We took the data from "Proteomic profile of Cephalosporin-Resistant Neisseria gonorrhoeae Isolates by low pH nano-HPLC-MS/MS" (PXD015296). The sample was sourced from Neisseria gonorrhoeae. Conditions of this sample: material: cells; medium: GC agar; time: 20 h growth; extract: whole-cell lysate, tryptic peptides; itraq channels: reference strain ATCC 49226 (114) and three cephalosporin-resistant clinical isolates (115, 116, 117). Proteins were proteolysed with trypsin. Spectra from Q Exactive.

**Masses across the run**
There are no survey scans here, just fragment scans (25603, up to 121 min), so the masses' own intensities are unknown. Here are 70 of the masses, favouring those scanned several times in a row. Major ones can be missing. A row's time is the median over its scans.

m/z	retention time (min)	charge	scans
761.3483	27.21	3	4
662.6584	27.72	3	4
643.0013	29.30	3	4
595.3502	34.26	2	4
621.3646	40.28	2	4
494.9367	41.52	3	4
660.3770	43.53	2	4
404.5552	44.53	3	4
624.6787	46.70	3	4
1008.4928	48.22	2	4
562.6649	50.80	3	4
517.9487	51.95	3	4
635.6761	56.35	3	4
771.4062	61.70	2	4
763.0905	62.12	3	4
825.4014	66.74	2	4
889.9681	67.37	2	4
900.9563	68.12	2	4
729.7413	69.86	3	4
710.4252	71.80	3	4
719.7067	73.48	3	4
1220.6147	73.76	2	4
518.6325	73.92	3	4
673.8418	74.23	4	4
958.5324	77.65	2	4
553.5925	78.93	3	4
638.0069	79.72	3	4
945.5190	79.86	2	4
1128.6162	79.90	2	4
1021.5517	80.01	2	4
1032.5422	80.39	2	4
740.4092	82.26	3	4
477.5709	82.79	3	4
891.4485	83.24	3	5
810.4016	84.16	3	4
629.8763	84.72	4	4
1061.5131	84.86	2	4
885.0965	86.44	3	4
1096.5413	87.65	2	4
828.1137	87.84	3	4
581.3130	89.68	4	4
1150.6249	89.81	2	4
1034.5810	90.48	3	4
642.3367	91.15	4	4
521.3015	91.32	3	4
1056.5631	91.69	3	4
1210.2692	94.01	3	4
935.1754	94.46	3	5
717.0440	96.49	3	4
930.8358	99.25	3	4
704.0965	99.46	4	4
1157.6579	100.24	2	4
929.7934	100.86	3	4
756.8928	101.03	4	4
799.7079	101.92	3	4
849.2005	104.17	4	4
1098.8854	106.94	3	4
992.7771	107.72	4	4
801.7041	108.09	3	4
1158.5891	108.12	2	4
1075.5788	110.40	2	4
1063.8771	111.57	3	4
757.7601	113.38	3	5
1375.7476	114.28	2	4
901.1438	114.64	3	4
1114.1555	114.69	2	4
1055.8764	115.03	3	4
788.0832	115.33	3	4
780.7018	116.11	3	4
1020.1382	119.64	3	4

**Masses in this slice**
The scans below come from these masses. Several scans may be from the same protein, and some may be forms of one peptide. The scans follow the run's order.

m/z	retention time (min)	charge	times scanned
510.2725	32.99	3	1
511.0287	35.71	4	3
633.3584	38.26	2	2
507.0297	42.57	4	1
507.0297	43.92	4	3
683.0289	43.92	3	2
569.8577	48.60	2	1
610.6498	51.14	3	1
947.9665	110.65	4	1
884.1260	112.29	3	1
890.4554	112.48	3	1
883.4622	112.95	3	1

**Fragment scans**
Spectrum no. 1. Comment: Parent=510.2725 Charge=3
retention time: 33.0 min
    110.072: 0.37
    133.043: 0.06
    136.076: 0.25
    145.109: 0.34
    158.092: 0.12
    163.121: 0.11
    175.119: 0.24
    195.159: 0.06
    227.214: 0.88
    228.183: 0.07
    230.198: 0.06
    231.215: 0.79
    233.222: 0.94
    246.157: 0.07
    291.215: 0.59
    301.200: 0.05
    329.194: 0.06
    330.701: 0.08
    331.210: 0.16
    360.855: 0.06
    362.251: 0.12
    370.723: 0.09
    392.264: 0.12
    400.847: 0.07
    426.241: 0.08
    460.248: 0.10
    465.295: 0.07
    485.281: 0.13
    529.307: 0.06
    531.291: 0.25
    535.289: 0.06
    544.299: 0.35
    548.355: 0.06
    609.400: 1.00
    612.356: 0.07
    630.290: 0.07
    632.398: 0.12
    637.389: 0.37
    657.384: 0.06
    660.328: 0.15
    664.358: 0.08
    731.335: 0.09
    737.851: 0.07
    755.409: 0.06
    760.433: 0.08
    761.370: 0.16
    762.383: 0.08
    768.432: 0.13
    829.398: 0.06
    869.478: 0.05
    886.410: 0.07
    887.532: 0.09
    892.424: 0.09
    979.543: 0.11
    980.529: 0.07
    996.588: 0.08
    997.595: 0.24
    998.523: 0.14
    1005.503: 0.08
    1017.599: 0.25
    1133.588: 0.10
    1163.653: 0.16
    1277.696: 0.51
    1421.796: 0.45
Peak labels:
175.119 → y(1) +R
331.210 → y(3) +VG
460.248 → y(4) +E
531.291 → y(5) +A
660.328 → y(6) +E
761.370 → y(7) +T
892.424 → y(8) +M
637.389 → b(3) +[iTRAQ4plex]-K[iTRAQ4plex]GY
768.432 → b(4) +M
869.478 → b(5) +T
998.523 → b(6) +E
535.289 → b(7)++ +A
158.092 → y(1)-NH3
426.241 → b(5)-H2O++
980.529 → b(6)-H2O
609.400 → a(3)
136.076 → immonium Y
145.109 → whole tag
Candidates:
1. [iTRAQ4plex]-K[iTRAQ4plex]GYMTEAEVGR (prob. 99%)

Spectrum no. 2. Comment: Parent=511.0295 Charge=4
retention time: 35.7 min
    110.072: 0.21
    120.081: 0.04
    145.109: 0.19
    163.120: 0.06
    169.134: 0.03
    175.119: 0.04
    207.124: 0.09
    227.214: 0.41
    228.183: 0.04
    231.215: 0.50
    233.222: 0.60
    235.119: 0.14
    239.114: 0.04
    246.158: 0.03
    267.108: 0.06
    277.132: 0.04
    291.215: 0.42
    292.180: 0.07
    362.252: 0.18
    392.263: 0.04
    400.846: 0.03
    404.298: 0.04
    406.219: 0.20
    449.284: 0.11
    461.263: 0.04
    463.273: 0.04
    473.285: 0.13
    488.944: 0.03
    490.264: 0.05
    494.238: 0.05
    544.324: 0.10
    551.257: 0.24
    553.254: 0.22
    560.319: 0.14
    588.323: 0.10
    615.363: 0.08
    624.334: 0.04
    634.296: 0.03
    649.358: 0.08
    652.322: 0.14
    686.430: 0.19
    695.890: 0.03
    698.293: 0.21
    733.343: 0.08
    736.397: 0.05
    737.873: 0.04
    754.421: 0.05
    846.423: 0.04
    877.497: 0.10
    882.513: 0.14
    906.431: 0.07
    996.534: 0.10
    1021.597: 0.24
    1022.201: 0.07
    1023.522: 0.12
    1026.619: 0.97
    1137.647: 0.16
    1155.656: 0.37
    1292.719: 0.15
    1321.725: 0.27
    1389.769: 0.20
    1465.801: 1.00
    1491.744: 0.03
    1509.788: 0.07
Peak labels:
291.215 → y(1) +K[iTRAQ4plex]
362.252 → y(2) +A
686.430 → y(5) +PVQ
1026.619 → y(8) +PSR
1155.656 → y(9) +E
1292.719 → y(10) +H
1389.769 → y(11) +P
292.180 → b(1) +[iTRAQ4plex]-F
406.219 → b(2) +N
553.254 → b(3) +M[Oxidation]
652.322 → b(4) +V
473.285 → y(3)-NH3
1137.647 → y(9)-H2O
588.323 → b(4)-CH4SO
110.072 → immonium H
120.081 → immonium F
145.109 → whole tag
Candidates:
1. [iTRAQ4plex]-FNM[Oxidation]VPHEPSRPVQAK[iTRAQ4plex] (prob. 99%)

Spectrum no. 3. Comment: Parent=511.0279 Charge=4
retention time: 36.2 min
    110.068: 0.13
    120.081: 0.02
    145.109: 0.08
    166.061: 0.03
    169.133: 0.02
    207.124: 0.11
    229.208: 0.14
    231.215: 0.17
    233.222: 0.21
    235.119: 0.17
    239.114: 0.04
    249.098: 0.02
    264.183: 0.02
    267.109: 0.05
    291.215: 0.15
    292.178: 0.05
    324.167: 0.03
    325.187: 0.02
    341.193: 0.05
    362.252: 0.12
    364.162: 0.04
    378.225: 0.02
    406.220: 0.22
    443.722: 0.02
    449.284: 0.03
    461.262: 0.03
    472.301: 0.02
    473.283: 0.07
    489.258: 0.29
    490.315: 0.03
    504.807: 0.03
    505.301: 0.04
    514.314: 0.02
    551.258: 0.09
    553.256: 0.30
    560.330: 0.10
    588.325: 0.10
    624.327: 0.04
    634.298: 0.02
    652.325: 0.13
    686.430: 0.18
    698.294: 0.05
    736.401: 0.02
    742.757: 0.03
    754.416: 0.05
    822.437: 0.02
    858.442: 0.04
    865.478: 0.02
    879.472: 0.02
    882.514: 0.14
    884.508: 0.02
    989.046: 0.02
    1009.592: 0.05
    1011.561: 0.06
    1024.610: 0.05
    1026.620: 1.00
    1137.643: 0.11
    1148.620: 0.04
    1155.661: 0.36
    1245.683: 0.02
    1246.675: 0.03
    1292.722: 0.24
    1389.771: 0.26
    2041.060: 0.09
The same precursor as scan 2. Shared peaks include scan 2's b(4), y(1), y(2), y(5), y(8), y(9), y(10) and y(11).
Peak labels:
291.215 → y(1) +K[iTRAQ4plex]
362.252 → y(2) +A
490.315 → y(3) +Q
686.430 → y(5) +PV
1026.620 → y(8) +PSR
1155.661 → y(9) +E
1292.722 → y(10) +H
1389.771 → y(11) +P
292.178 → b(1) +[iTRAQ4plex]-F
406.220 → b(2) +N
553.256 → b(3) +M[Oxidation]
652.325 → b(4) +V
443.722 → b(6)++ +PH
472.301 → y(3)-H2O
473.283 → y(3)-NH3
1009.592 → y(8)-NH3
504.807 → y(8)-H2O++
505.301 → y(8)-NH3++
1137.643 → y(9)-H2O
489.258 → b(3)-CH4SO
588.325 → b(4)-CH4SO
822.437 → b(6)-CH4SO
264.183 → a(1)
378.225 → a(2)
624.327 → a(4)
207.124 → int PH-CO
235.119 → int PH
239.114 → int HE-CO
249.098 → int HE-H2O
267.109 → int HE
325.187 → int PVQ
341.193 → int PSR
364.162 → int PHE
120.081 → immonium F
145.109 → whole tag
Candidates:
1. [iTRAQ4plex]-FNM[Oxidation]VPHEPSRPVQAK[iTRAQ4plex] (prob. 99%)

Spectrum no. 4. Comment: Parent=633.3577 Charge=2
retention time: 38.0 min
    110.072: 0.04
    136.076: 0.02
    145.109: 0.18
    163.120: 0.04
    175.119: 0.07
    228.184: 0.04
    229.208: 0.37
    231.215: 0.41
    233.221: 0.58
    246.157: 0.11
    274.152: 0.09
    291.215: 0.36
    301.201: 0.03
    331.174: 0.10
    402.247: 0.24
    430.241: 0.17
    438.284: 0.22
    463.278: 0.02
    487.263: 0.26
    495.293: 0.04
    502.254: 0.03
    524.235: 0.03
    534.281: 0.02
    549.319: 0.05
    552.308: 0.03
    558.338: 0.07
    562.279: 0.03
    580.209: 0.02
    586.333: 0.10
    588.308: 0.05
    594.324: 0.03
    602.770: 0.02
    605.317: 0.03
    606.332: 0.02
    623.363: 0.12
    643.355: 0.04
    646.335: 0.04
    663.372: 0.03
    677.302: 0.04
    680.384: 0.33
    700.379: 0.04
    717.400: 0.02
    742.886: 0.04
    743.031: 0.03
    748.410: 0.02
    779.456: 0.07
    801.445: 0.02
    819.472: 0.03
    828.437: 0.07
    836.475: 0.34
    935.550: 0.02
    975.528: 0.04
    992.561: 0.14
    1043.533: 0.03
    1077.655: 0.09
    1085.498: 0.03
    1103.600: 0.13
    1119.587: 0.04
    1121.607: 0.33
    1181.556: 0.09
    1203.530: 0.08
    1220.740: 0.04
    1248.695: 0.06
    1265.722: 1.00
Peak labels:
291.215 → y(1) +K[iTRAQ4plex]
438.284 → y(2) +F
623.363 → y(4) +GQ
680.384 → y(5) +G
779.456 → y(6) +V
836.475 → y(7) +G
935.550 → y(8) +V
992.561 → y(9) +G
274.152 → b(1) +[iTRAQ4plex]-E
331.174 → b(2) +G
430.241 → b(3) +V
487.263 → b(4) +G
586.333 → b(5) +V
643.355 → b(6) +G
700.379 → b(7) +G
828.437 → b(8) +Q
549.319 → y(3)-NH3
606.332 → y(4)-NH3
975.528 → y(9)-NH3
246.157 → a(1)
402.247 → a(3)
558.338 → a(5)
145.109 → whole tag
Candidates:
1. [iTRAQ4plex]-EGVGVGGQFK[iTRAQ4plex] (prob. 99%)

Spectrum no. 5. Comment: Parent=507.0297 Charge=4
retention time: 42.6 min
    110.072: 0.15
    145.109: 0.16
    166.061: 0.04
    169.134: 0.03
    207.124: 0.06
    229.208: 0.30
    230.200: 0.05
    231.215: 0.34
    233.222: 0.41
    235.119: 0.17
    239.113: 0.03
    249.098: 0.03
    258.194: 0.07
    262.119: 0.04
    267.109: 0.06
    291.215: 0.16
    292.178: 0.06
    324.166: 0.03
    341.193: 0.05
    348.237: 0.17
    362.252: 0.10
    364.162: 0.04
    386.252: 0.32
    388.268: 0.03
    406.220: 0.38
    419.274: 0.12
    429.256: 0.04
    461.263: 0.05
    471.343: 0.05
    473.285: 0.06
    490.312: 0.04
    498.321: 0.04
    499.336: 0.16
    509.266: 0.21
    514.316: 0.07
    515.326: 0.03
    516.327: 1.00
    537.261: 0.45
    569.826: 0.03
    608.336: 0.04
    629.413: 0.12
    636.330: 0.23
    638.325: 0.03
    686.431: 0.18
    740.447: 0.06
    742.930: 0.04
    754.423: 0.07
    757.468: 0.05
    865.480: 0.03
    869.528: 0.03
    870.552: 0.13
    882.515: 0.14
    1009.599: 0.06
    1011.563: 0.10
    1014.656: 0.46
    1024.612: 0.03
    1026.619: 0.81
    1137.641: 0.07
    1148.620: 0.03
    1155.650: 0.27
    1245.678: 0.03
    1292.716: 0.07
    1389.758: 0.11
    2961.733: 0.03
Compared with scan 3, this peptide measures about 15.99 Da lighter. Shared peaks include that scan's b(2), y(1), y(2), y(3), y(5), y(8), y(9) and y(10). Shifted by that mass: that scan's b(3) to 537.261, b(4) to 636.330.
Peak labels:
291.215 → y(1) +K[iTRAQ4plex]
362.252 → y(2) +A
490.312 → y(3) +Q
686.431 → y(5) +PV
1026.619 → y(8) +PSR
1155.650 → y(9) +E
1292.716 → y(10) +H
292.178 → b(1) +[iTRAQ4plex]-F
406.220 → b(2) +N
537.261 → b(3) +M
636.330 → b(4) +V
473.285 → y(3)-NH3
1009.599 → y(8)-NH3
1137.641 → y(9)-H2O
569.826 → y(9)-NH3++
509.266 → a(3)
608.336 → a(4)
341.193 → int PSR
364.162 → int PHE
110.072 → immonium H
145.109 → whole tag
Candidates:
1. [iTRAQ4plex]-FNMVPHEPSRPVQAK[iTRAQ4plex] (prob. 99%)
Likely co-fragmented peptide: [iTRAQ4plex]-LQIPAGK[iTRAQ4plex] [z=2] - y(2) 348.237, b(2) 386.252, y(3) 419.274, b(3) 499.336, y(4) 516.327, y(5) 629.413, y(6) 757.468

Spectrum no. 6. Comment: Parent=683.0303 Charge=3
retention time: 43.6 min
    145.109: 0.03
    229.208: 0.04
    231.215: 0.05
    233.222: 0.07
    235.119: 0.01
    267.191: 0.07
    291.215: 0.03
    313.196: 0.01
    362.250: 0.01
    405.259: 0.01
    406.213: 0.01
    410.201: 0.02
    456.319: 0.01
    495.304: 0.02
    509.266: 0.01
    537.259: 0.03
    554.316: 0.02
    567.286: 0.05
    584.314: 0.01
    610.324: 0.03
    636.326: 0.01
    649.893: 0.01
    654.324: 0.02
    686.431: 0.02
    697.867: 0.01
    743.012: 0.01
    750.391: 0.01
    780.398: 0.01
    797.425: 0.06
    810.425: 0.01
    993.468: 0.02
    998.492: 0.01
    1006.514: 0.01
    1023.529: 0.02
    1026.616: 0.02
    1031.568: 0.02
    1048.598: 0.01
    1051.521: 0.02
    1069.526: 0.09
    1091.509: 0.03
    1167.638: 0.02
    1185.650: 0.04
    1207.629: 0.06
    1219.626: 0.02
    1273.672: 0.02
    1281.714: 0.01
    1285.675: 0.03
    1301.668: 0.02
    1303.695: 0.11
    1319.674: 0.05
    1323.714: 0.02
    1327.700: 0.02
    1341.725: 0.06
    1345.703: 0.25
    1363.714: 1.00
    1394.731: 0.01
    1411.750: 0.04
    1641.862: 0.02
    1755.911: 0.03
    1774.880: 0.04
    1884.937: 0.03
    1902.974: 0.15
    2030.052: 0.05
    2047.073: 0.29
Peak labels:
291.215 → y(1) +K[iTRAQ4plex]
362.250 → y(2) +A
686.431 → y(5) +PVQ
1026.616 → y(8) +PSR
1411.750 → y(11) +PHE[Cation:Na]
1641.862 → y(13) +MV
1755.911 → y(14) +N
537.259 → b(3) +[iTRAQ4plex]-FNM
636.326 → b(4) +V
1394.731 → y(11)-NH3
697.867 → y(11)-NH3++
509.266 → a(3)
2047.073 → prec
145.109 → whole tag
Candidates:
1. [iTRAQ4plex]-FNMVPHEPSRPVQAK[iTRAQ4plex] plus a sodium ion in place of a proton (+21.982 Da), site not determined (prob. 40%)
2. something unlisted (prob. 60%)

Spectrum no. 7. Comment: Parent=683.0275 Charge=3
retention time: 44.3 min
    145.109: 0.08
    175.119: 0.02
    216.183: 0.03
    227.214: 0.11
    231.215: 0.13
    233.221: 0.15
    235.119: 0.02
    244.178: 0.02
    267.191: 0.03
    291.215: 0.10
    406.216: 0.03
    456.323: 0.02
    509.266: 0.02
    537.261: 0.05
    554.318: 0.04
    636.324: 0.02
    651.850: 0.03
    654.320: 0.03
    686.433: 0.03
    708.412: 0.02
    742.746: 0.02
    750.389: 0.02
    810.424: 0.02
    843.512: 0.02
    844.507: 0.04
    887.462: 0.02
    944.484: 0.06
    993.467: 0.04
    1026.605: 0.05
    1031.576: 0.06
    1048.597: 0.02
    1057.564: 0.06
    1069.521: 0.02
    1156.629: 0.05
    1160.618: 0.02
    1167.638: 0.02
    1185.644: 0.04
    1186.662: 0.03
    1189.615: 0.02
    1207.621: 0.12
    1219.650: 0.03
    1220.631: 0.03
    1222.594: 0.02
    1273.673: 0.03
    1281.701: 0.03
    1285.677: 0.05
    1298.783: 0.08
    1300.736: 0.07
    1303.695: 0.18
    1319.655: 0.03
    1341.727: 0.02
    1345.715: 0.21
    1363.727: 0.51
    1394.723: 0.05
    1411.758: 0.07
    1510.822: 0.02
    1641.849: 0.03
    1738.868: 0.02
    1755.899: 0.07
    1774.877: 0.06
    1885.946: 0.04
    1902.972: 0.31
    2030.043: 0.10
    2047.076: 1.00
Peak labels:
291.215 → y(1) +K[iTRAQ4plex]
686.433 → y(5)
1026.605 → y(8) +PSR
1411.758 → y(11) +PHE[Cation:Na]
1510.822 → y(12) +V
1641.849 → y(13) +M
1755.899 → y(14) +N
406.216 → b(2) +[iTRAQ4plex]-FN
537.261 → b(3) +M
636.324 → b(4) +V
1160.618 → y(9)-NH3
1394.723 → y(11)-NH3
1738.868 → b(14)-H2O
509.266 → a(3)
2047.076 → prec
145.109 → whole tag
Candidates:
1. [iTRAQ4plex]-FNMVPHEPSRPVQAK[iTRAQ4plex] plus a sodium ion in place of a proton (+21.982 Da), site not determined (prob. 40%)
2. something unlisted (prob. 60%)

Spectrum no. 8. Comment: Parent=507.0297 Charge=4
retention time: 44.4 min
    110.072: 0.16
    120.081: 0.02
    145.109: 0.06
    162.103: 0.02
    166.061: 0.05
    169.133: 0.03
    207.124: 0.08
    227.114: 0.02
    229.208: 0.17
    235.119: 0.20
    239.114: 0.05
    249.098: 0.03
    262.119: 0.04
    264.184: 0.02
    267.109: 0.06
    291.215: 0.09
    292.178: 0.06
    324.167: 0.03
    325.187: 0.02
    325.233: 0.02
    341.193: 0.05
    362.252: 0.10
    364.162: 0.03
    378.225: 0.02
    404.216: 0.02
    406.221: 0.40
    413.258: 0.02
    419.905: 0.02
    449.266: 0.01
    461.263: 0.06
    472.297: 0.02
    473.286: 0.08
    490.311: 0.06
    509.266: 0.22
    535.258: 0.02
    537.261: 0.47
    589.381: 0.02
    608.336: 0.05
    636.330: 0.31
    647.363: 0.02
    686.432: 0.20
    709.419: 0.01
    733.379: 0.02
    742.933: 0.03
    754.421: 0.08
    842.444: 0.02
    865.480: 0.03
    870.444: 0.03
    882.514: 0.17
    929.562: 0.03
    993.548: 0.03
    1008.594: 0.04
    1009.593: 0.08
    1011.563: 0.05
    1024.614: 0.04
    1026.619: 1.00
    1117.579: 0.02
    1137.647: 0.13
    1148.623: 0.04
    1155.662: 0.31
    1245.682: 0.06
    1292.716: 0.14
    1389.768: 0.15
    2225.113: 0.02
Same precursor as scan 5, but 2 min later. The peaks in common include that scan's b(4), y(1), y(2), y(3), y(5), y(8), y(9) and y(10).
Peak labels:
291.215 → y(1) +K[iTRAQ4plex]
362.252 → y(2) +A
490.311 → y(3) +Q
589.381 → y(4) +V
686.432 → y(5) +P
929.562 → y(7) +SR
1026.619 → y(8) +P
1155.662 → y(9) +E
1292.716 → y(10) +H
1389.768 → y(11) +P
292.178 → b(1) +[iTRAQ4plex]-F
406.221 → b(2) +N
537.261 → b(3) +M
636.330 → b(4) +V
733.379 → b(5) +P
870.444 → b(6) +H
472.297 → y(3)-H2O
473.286 → y(3)-NH3
413.258 → y(6)-NH3++
1009.593 → y(8)-NH3
1137.647 → y(9)-H2O
264.184 → a(1)
378.225 → a(2)
509.266 → a(3)
608.336 → a(4)
842.444 → a(6)
207.124 → int PH-CO
235.119 → int PH
239.114 → int HE-CO
249.098 → int HE-H2O
267.109 → int HE
325.187 → int PVQ
341.193 → int PSR
364.162 → int PHE
110.072 → immonium H
120.081 → immonium F
145.109 → whole tag
Candidates:
1. [iTRAQ4plex]-FNMVPHEPSRPVQAK[iTRAQ4plex] (prob. 99%)

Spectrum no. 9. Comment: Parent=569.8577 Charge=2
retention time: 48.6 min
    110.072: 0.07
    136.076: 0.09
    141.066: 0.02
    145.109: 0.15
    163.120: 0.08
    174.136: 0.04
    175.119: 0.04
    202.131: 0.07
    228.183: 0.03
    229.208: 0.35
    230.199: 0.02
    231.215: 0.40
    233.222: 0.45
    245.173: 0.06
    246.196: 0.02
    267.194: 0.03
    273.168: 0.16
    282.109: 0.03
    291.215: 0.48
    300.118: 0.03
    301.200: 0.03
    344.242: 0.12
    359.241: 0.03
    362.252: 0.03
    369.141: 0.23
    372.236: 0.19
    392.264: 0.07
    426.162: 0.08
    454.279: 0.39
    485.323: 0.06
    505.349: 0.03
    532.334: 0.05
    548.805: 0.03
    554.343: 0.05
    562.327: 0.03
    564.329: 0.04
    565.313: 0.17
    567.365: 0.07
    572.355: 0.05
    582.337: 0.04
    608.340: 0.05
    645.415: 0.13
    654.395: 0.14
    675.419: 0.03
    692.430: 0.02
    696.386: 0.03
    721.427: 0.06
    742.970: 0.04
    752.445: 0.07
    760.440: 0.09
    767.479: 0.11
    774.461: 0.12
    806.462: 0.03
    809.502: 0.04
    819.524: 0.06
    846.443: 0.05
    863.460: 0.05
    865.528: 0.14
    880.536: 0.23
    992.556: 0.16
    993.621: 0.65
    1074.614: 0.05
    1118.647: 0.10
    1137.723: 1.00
Peak labels:
291.215 → y(1) +K[iTRAQ4plex]
454.279 → y(2) +Y
567.365 → y(3) +L
654.395 → y(4) +S
767.479 → y(5) +L
202.131 → b(1) +[iTRAQ4plex]-G
273.168 → b(2) +A
372.236 → b(3) +V
485.323 → b(4) +L
572.355 → b(5) +S
554.343 → b(5)-H2O
174.136 → a(1)
245.173 → a(2)
344.242 → a(3)
136.076 → immonium Y
145.109 → whole tag
Candidates:
1. [iTRAQ4plex]-GAVLSLYK[iTRAQ4plex] (prob. 99%)

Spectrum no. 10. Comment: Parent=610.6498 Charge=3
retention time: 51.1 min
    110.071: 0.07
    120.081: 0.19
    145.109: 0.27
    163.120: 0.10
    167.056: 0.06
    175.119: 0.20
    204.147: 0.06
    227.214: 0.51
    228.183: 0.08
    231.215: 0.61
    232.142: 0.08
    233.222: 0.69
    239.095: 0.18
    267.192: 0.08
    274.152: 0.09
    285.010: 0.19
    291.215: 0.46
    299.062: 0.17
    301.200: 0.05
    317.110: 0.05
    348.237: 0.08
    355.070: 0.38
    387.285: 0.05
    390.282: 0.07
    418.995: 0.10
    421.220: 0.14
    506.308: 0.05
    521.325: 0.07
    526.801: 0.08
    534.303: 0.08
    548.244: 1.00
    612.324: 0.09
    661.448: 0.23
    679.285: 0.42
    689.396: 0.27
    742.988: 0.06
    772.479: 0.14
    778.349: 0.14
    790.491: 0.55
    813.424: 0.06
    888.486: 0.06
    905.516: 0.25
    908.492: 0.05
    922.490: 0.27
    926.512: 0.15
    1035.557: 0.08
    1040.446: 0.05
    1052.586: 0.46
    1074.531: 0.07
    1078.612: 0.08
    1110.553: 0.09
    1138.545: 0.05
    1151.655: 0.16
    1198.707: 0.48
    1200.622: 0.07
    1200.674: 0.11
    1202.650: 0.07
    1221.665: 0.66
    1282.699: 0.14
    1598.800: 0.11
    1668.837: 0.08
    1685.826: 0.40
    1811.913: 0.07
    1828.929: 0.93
Peak labels:
175.119 → y(1) +R
661.448 → y(4) +TLK[iTRAQ4plex]
790.491 → y(5) +E
905.516 → y(6) +D
1052.586 → y(7) +F
526.801 → y(7)++
1151.655 → y(8) +V
1282.699 → y(9) +M
1598.800 → y(13)
232.142 → b(1) +[iTRAQ4plex]-S
548.244 → b(5)
679.285 → b(6) +M
778.349 → b(7) +V
1040.446 → b(9) +FD
772.479 → y(5)-H2O
888.486 → y(6)-NH3
1035.557 → y(7)-NH3
204.147 → a(1)
317.110 → int SGGD
120.081 → immonium F
145.109 → whole tag
Candidates:
1. [iTRAQ4plex]-SSGGDMVFDETLK[iTRAQ4plex]R (prob. 99%)

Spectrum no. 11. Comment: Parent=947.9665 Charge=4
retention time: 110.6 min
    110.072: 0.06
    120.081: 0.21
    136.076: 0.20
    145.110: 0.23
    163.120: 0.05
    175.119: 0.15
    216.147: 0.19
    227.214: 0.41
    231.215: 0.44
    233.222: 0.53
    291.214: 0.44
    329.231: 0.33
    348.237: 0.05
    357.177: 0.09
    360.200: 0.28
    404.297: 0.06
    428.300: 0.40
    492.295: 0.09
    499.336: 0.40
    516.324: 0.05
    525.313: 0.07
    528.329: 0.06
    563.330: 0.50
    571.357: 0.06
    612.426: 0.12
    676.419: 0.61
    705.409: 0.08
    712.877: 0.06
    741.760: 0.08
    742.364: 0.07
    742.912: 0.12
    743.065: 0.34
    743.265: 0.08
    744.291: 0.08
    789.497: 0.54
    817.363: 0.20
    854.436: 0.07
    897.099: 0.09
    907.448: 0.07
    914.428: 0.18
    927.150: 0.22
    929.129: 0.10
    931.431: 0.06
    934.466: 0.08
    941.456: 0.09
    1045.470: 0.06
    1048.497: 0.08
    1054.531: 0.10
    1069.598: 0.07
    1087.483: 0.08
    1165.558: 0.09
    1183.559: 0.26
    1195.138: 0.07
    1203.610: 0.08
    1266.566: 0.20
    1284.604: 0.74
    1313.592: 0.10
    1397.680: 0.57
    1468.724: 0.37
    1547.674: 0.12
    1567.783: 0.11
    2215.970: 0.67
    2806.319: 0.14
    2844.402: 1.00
Peak labels:
175.119 → y(1) +R
360.200 → y(3) +QG
817.363 → y(7)
1045.470 → y(9) +LD
914.428 → y(17)++
2215.970 → y(21)
329.231 → b(2) +[iTRAQ4plex]-LA
492.295 → b(3) +Y
563.330 → b(4) +A
676.419 → b(5) +I
789.497 → b(6) +I
1313.592 → y(25)-H2O++
357.177 → int LEN
136.076 → immonium Y
145.110 → whole tag
Candidates:
1. [iTRAQ4plex]-LAYAIILENISDISEGDTAANPGRDLDNMPDQGR (prob. 90%)

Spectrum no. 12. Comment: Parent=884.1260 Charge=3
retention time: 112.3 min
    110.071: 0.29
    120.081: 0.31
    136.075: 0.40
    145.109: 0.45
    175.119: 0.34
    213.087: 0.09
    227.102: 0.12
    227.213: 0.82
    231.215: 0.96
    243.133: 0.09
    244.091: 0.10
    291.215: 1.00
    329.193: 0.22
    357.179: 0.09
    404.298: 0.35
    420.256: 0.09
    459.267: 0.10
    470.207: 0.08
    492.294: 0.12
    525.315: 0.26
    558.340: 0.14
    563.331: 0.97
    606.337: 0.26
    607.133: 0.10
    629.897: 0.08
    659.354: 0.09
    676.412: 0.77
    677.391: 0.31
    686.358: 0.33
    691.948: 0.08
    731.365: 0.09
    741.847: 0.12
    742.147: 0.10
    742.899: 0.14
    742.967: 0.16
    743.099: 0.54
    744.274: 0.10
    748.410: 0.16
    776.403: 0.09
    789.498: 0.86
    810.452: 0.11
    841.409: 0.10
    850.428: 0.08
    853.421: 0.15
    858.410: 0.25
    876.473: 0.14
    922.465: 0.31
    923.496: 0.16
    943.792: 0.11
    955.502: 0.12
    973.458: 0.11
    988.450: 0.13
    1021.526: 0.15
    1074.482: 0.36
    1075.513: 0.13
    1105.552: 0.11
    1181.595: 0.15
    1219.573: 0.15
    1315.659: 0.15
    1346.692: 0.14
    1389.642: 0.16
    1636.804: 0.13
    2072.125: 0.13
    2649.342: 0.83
Peak labels:
175.119 → y(1) +R
329.193 → y(3) +PG
686.358 → y(7)
858.410 → y(9) +GD
1074.482 → y(11) +SE
492.294 → b(3) +[iTRAQ4plex]-LAY
563.331 → b(4) +A
676.412 → b(5) +I
789.498 → b(6) +I
136.075 → immonium Y
145.109 → whole tag
Candidates:
1. [iTRAQ4plex]-LAYAIILEN[Deamidated]ISDISEGDTAANPGR isolated at M+2 (prob. 75%)
2. [iTRAQ4plex]-LAYAIILENISDISEGDTAANPGR isolated at M+3 (prob. 15%)
Either deamidation, or the instrument picked a heavier isotope.

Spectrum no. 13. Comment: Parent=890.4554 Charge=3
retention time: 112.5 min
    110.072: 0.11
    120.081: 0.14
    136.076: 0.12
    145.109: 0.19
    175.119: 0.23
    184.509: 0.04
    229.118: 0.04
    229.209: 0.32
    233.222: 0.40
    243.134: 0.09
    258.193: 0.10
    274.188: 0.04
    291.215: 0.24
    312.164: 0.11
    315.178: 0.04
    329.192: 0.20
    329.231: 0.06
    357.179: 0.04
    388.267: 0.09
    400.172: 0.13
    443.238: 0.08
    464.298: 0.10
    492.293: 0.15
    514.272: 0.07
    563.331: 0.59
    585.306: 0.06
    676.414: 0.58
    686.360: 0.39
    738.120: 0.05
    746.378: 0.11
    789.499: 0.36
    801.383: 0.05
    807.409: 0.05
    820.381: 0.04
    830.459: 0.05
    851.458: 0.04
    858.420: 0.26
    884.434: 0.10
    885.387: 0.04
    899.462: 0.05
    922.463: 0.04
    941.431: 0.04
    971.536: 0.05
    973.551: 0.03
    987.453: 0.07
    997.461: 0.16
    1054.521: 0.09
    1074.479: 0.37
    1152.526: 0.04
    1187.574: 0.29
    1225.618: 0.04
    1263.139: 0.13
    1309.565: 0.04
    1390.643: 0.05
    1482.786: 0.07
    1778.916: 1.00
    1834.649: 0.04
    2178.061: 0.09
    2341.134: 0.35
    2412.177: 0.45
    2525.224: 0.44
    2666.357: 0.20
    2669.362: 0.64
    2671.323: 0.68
Against scan 11, this peptide measures about 1119.49 Da lighter. Recurring here: that scan's b(2), b(3), b(4), b(5), b(6) and y(1).
Peak labels:
175.119 → y(1) +R
329.192 → y(3) +PG
443.238 → y(4) +N
514.272 → y(5) +A
585.306 → y(6) +A
686.360 → y(7) +T
801.383 → y(8) +D
858.420 → y(9) +G
987.453 → y(10) +E
1074.479 → y(11) +S
1187.574 → y(12) +I
997.461 → y(19)++
2178.061 → y(21) +AI
2412.177 → y(23) +AY
258.193 → b(1) +[iTRAQ4plex]-L
329.231 → b(2) +A
492.293 → b(3) +Y
563.331 → b(4) +A
676.414 → b(5) +I
789.499 → b(6) +I
1482.786 → b(12)
2341.134 → b(21)
312.164 → y(3)-NH3
464.298 → a(3)
2669.362 → prec
229.118 → int DI
136.076 → immonium Y
145.109 → whole tag
Candidates:
1. [iTRAQ4plex]-LAYAIILENISDISEGDTAANPGR plus a sodium ion in place of a proton (+21.982 Da), site not determined (prob. 90%)

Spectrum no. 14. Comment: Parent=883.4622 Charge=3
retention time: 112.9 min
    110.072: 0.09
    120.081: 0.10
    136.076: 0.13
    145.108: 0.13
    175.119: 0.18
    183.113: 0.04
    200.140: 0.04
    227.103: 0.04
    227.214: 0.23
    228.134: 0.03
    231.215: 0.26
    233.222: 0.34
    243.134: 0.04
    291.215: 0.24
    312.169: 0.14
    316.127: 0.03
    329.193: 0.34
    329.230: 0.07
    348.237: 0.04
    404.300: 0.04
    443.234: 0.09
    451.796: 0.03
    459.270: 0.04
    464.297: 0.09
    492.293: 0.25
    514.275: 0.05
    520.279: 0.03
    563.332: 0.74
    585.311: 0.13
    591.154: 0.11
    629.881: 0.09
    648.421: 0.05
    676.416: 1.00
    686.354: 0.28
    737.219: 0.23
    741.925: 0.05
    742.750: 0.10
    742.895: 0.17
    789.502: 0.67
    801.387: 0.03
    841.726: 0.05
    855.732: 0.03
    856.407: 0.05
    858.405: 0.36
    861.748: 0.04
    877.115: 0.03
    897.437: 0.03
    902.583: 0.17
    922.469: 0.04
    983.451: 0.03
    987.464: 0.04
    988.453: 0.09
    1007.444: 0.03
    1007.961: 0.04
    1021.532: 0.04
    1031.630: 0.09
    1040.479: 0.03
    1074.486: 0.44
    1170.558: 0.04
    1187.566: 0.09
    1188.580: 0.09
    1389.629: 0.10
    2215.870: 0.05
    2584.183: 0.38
Peak labels:
175.119 → y(1) +R
329.193 → y(3) +PG
443.234 → y(4) +N
514.275 → y(5) +A
585.311 → y(6) +A
686.354 → y(7) +T
801.387 → y(8) +D
858.405 → y(9) +G
1074.486 → y(11) +SE
1187.566 → y(12) +I
1389.629 → y(14) +SD
329.230 → b(2) +[iTRAQ4plex]-LA
492.293 → b(3) +Y
563.332 → b(4) +A
676.416 → b(5) +I
789.502 → b(6) +I
902.583 → b(7) +L
1031.630 → b(8) +E
312.169 → y(3)-NH3
464.297 → a(3)
648.421 → a(5)
877.115 → prec-H2O+++
200.140 → int NI-CO
228.134 → int NI
243.134 → int LE
136.076 → immonium Y
145.108 → whole tag
1188.580 → y(12) 13C
Candidates:
1. [iTRAQ4plex]-LAYAIILENISDISEGDTAANPGR isolated at M+1 (prob. 99%)

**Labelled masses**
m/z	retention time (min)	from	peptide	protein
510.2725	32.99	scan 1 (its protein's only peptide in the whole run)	[iTRAQ4plex]-K[iTRAQ4plex]GYMTEAEVGR	Periplasmic protein (A0A1D3II54) (rests on one peptide)
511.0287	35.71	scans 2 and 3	[iTRAQ4plex]-FNM[Oxidation]VPHEPSRPVQAK[iTRAQ4plex]	LysM domain-containing protein (A0AB74EQ34)
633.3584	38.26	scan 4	[iTRAQ4plex]-EGVGVGGQFK[iTRAQ4plex]	LysM domain-containing protein (A0AB74EQ34)
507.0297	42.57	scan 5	[iTRAQ4plex]-FNMVPHEPSRPVQAK[iTRAQ4plex]	LysM domain-containing protein (A0AB74EQ34)
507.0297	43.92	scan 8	[iTRAQ4plex]-FNMVPHEPSRPVQAK[iTRAQ4plex]	LysM domain-containing protein (A0AB74EQ34)
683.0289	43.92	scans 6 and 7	[iTRAQ4plex]-FNMVPHEPSRPVQAK[iTRAQ4plex] with a sodium ion in place of a proton (+21.982 Da); the site is not settled (only a guess)	LysM domain-containing protein (A0AB74EQ34), if the peptide is right
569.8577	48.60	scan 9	[iTRAQ4plex]-GAVLSLYK[iTRAQ4plex]	LysM domain-containing protein (A0AB74EQ34)
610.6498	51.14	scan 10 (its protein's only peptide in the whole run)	[iTRAQ4plex]-SSGGDMVFDETLK[iTRAQ4plex]R	Type I restriction-modification system S protein (A0A4T9VP06) (rests on one peptide)
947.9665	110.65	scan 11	[iTRAQ4plex]-LAYAIILENISDISEGDTAANPGRDLDNMPDQGR	LysM domain-containing protein (A0AB74EQ34)
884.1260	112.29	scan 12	[iTRAQ4plex]-LAYAIILEN[Deamidated]ISDISEGDTAANPGR isolated at M+2 (uncertain)	LysM domain-containing protein (A0AB74EQ34)
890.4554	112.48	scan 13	[iTRAQ4plex]-LAYAIILENISDISEGDTAANPGR, carrying a sodium ion in place of a proton (+21.982 Da) at an undetermined site	LysM domain-containing protein (A0AB74EQ34)
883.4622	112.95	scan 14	[iTRAQ4plex]-LAYAIILENISDISEGDTAANPGR isolated at M+1	LysM domain-containing protein (A0AB74EQ34)

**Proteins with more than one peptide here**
- Scans 2, 3, 4, 5, 8, 9, 11, 12, 13 and 14: 5 peptides of LysM domain-containing protein (ESCNG_160013, A0AB74EQ34). These scans cover residues 298-312, 318-327, 342-349 and 394-427 of its 436 residues. Scans 6 and 7 may belong here too.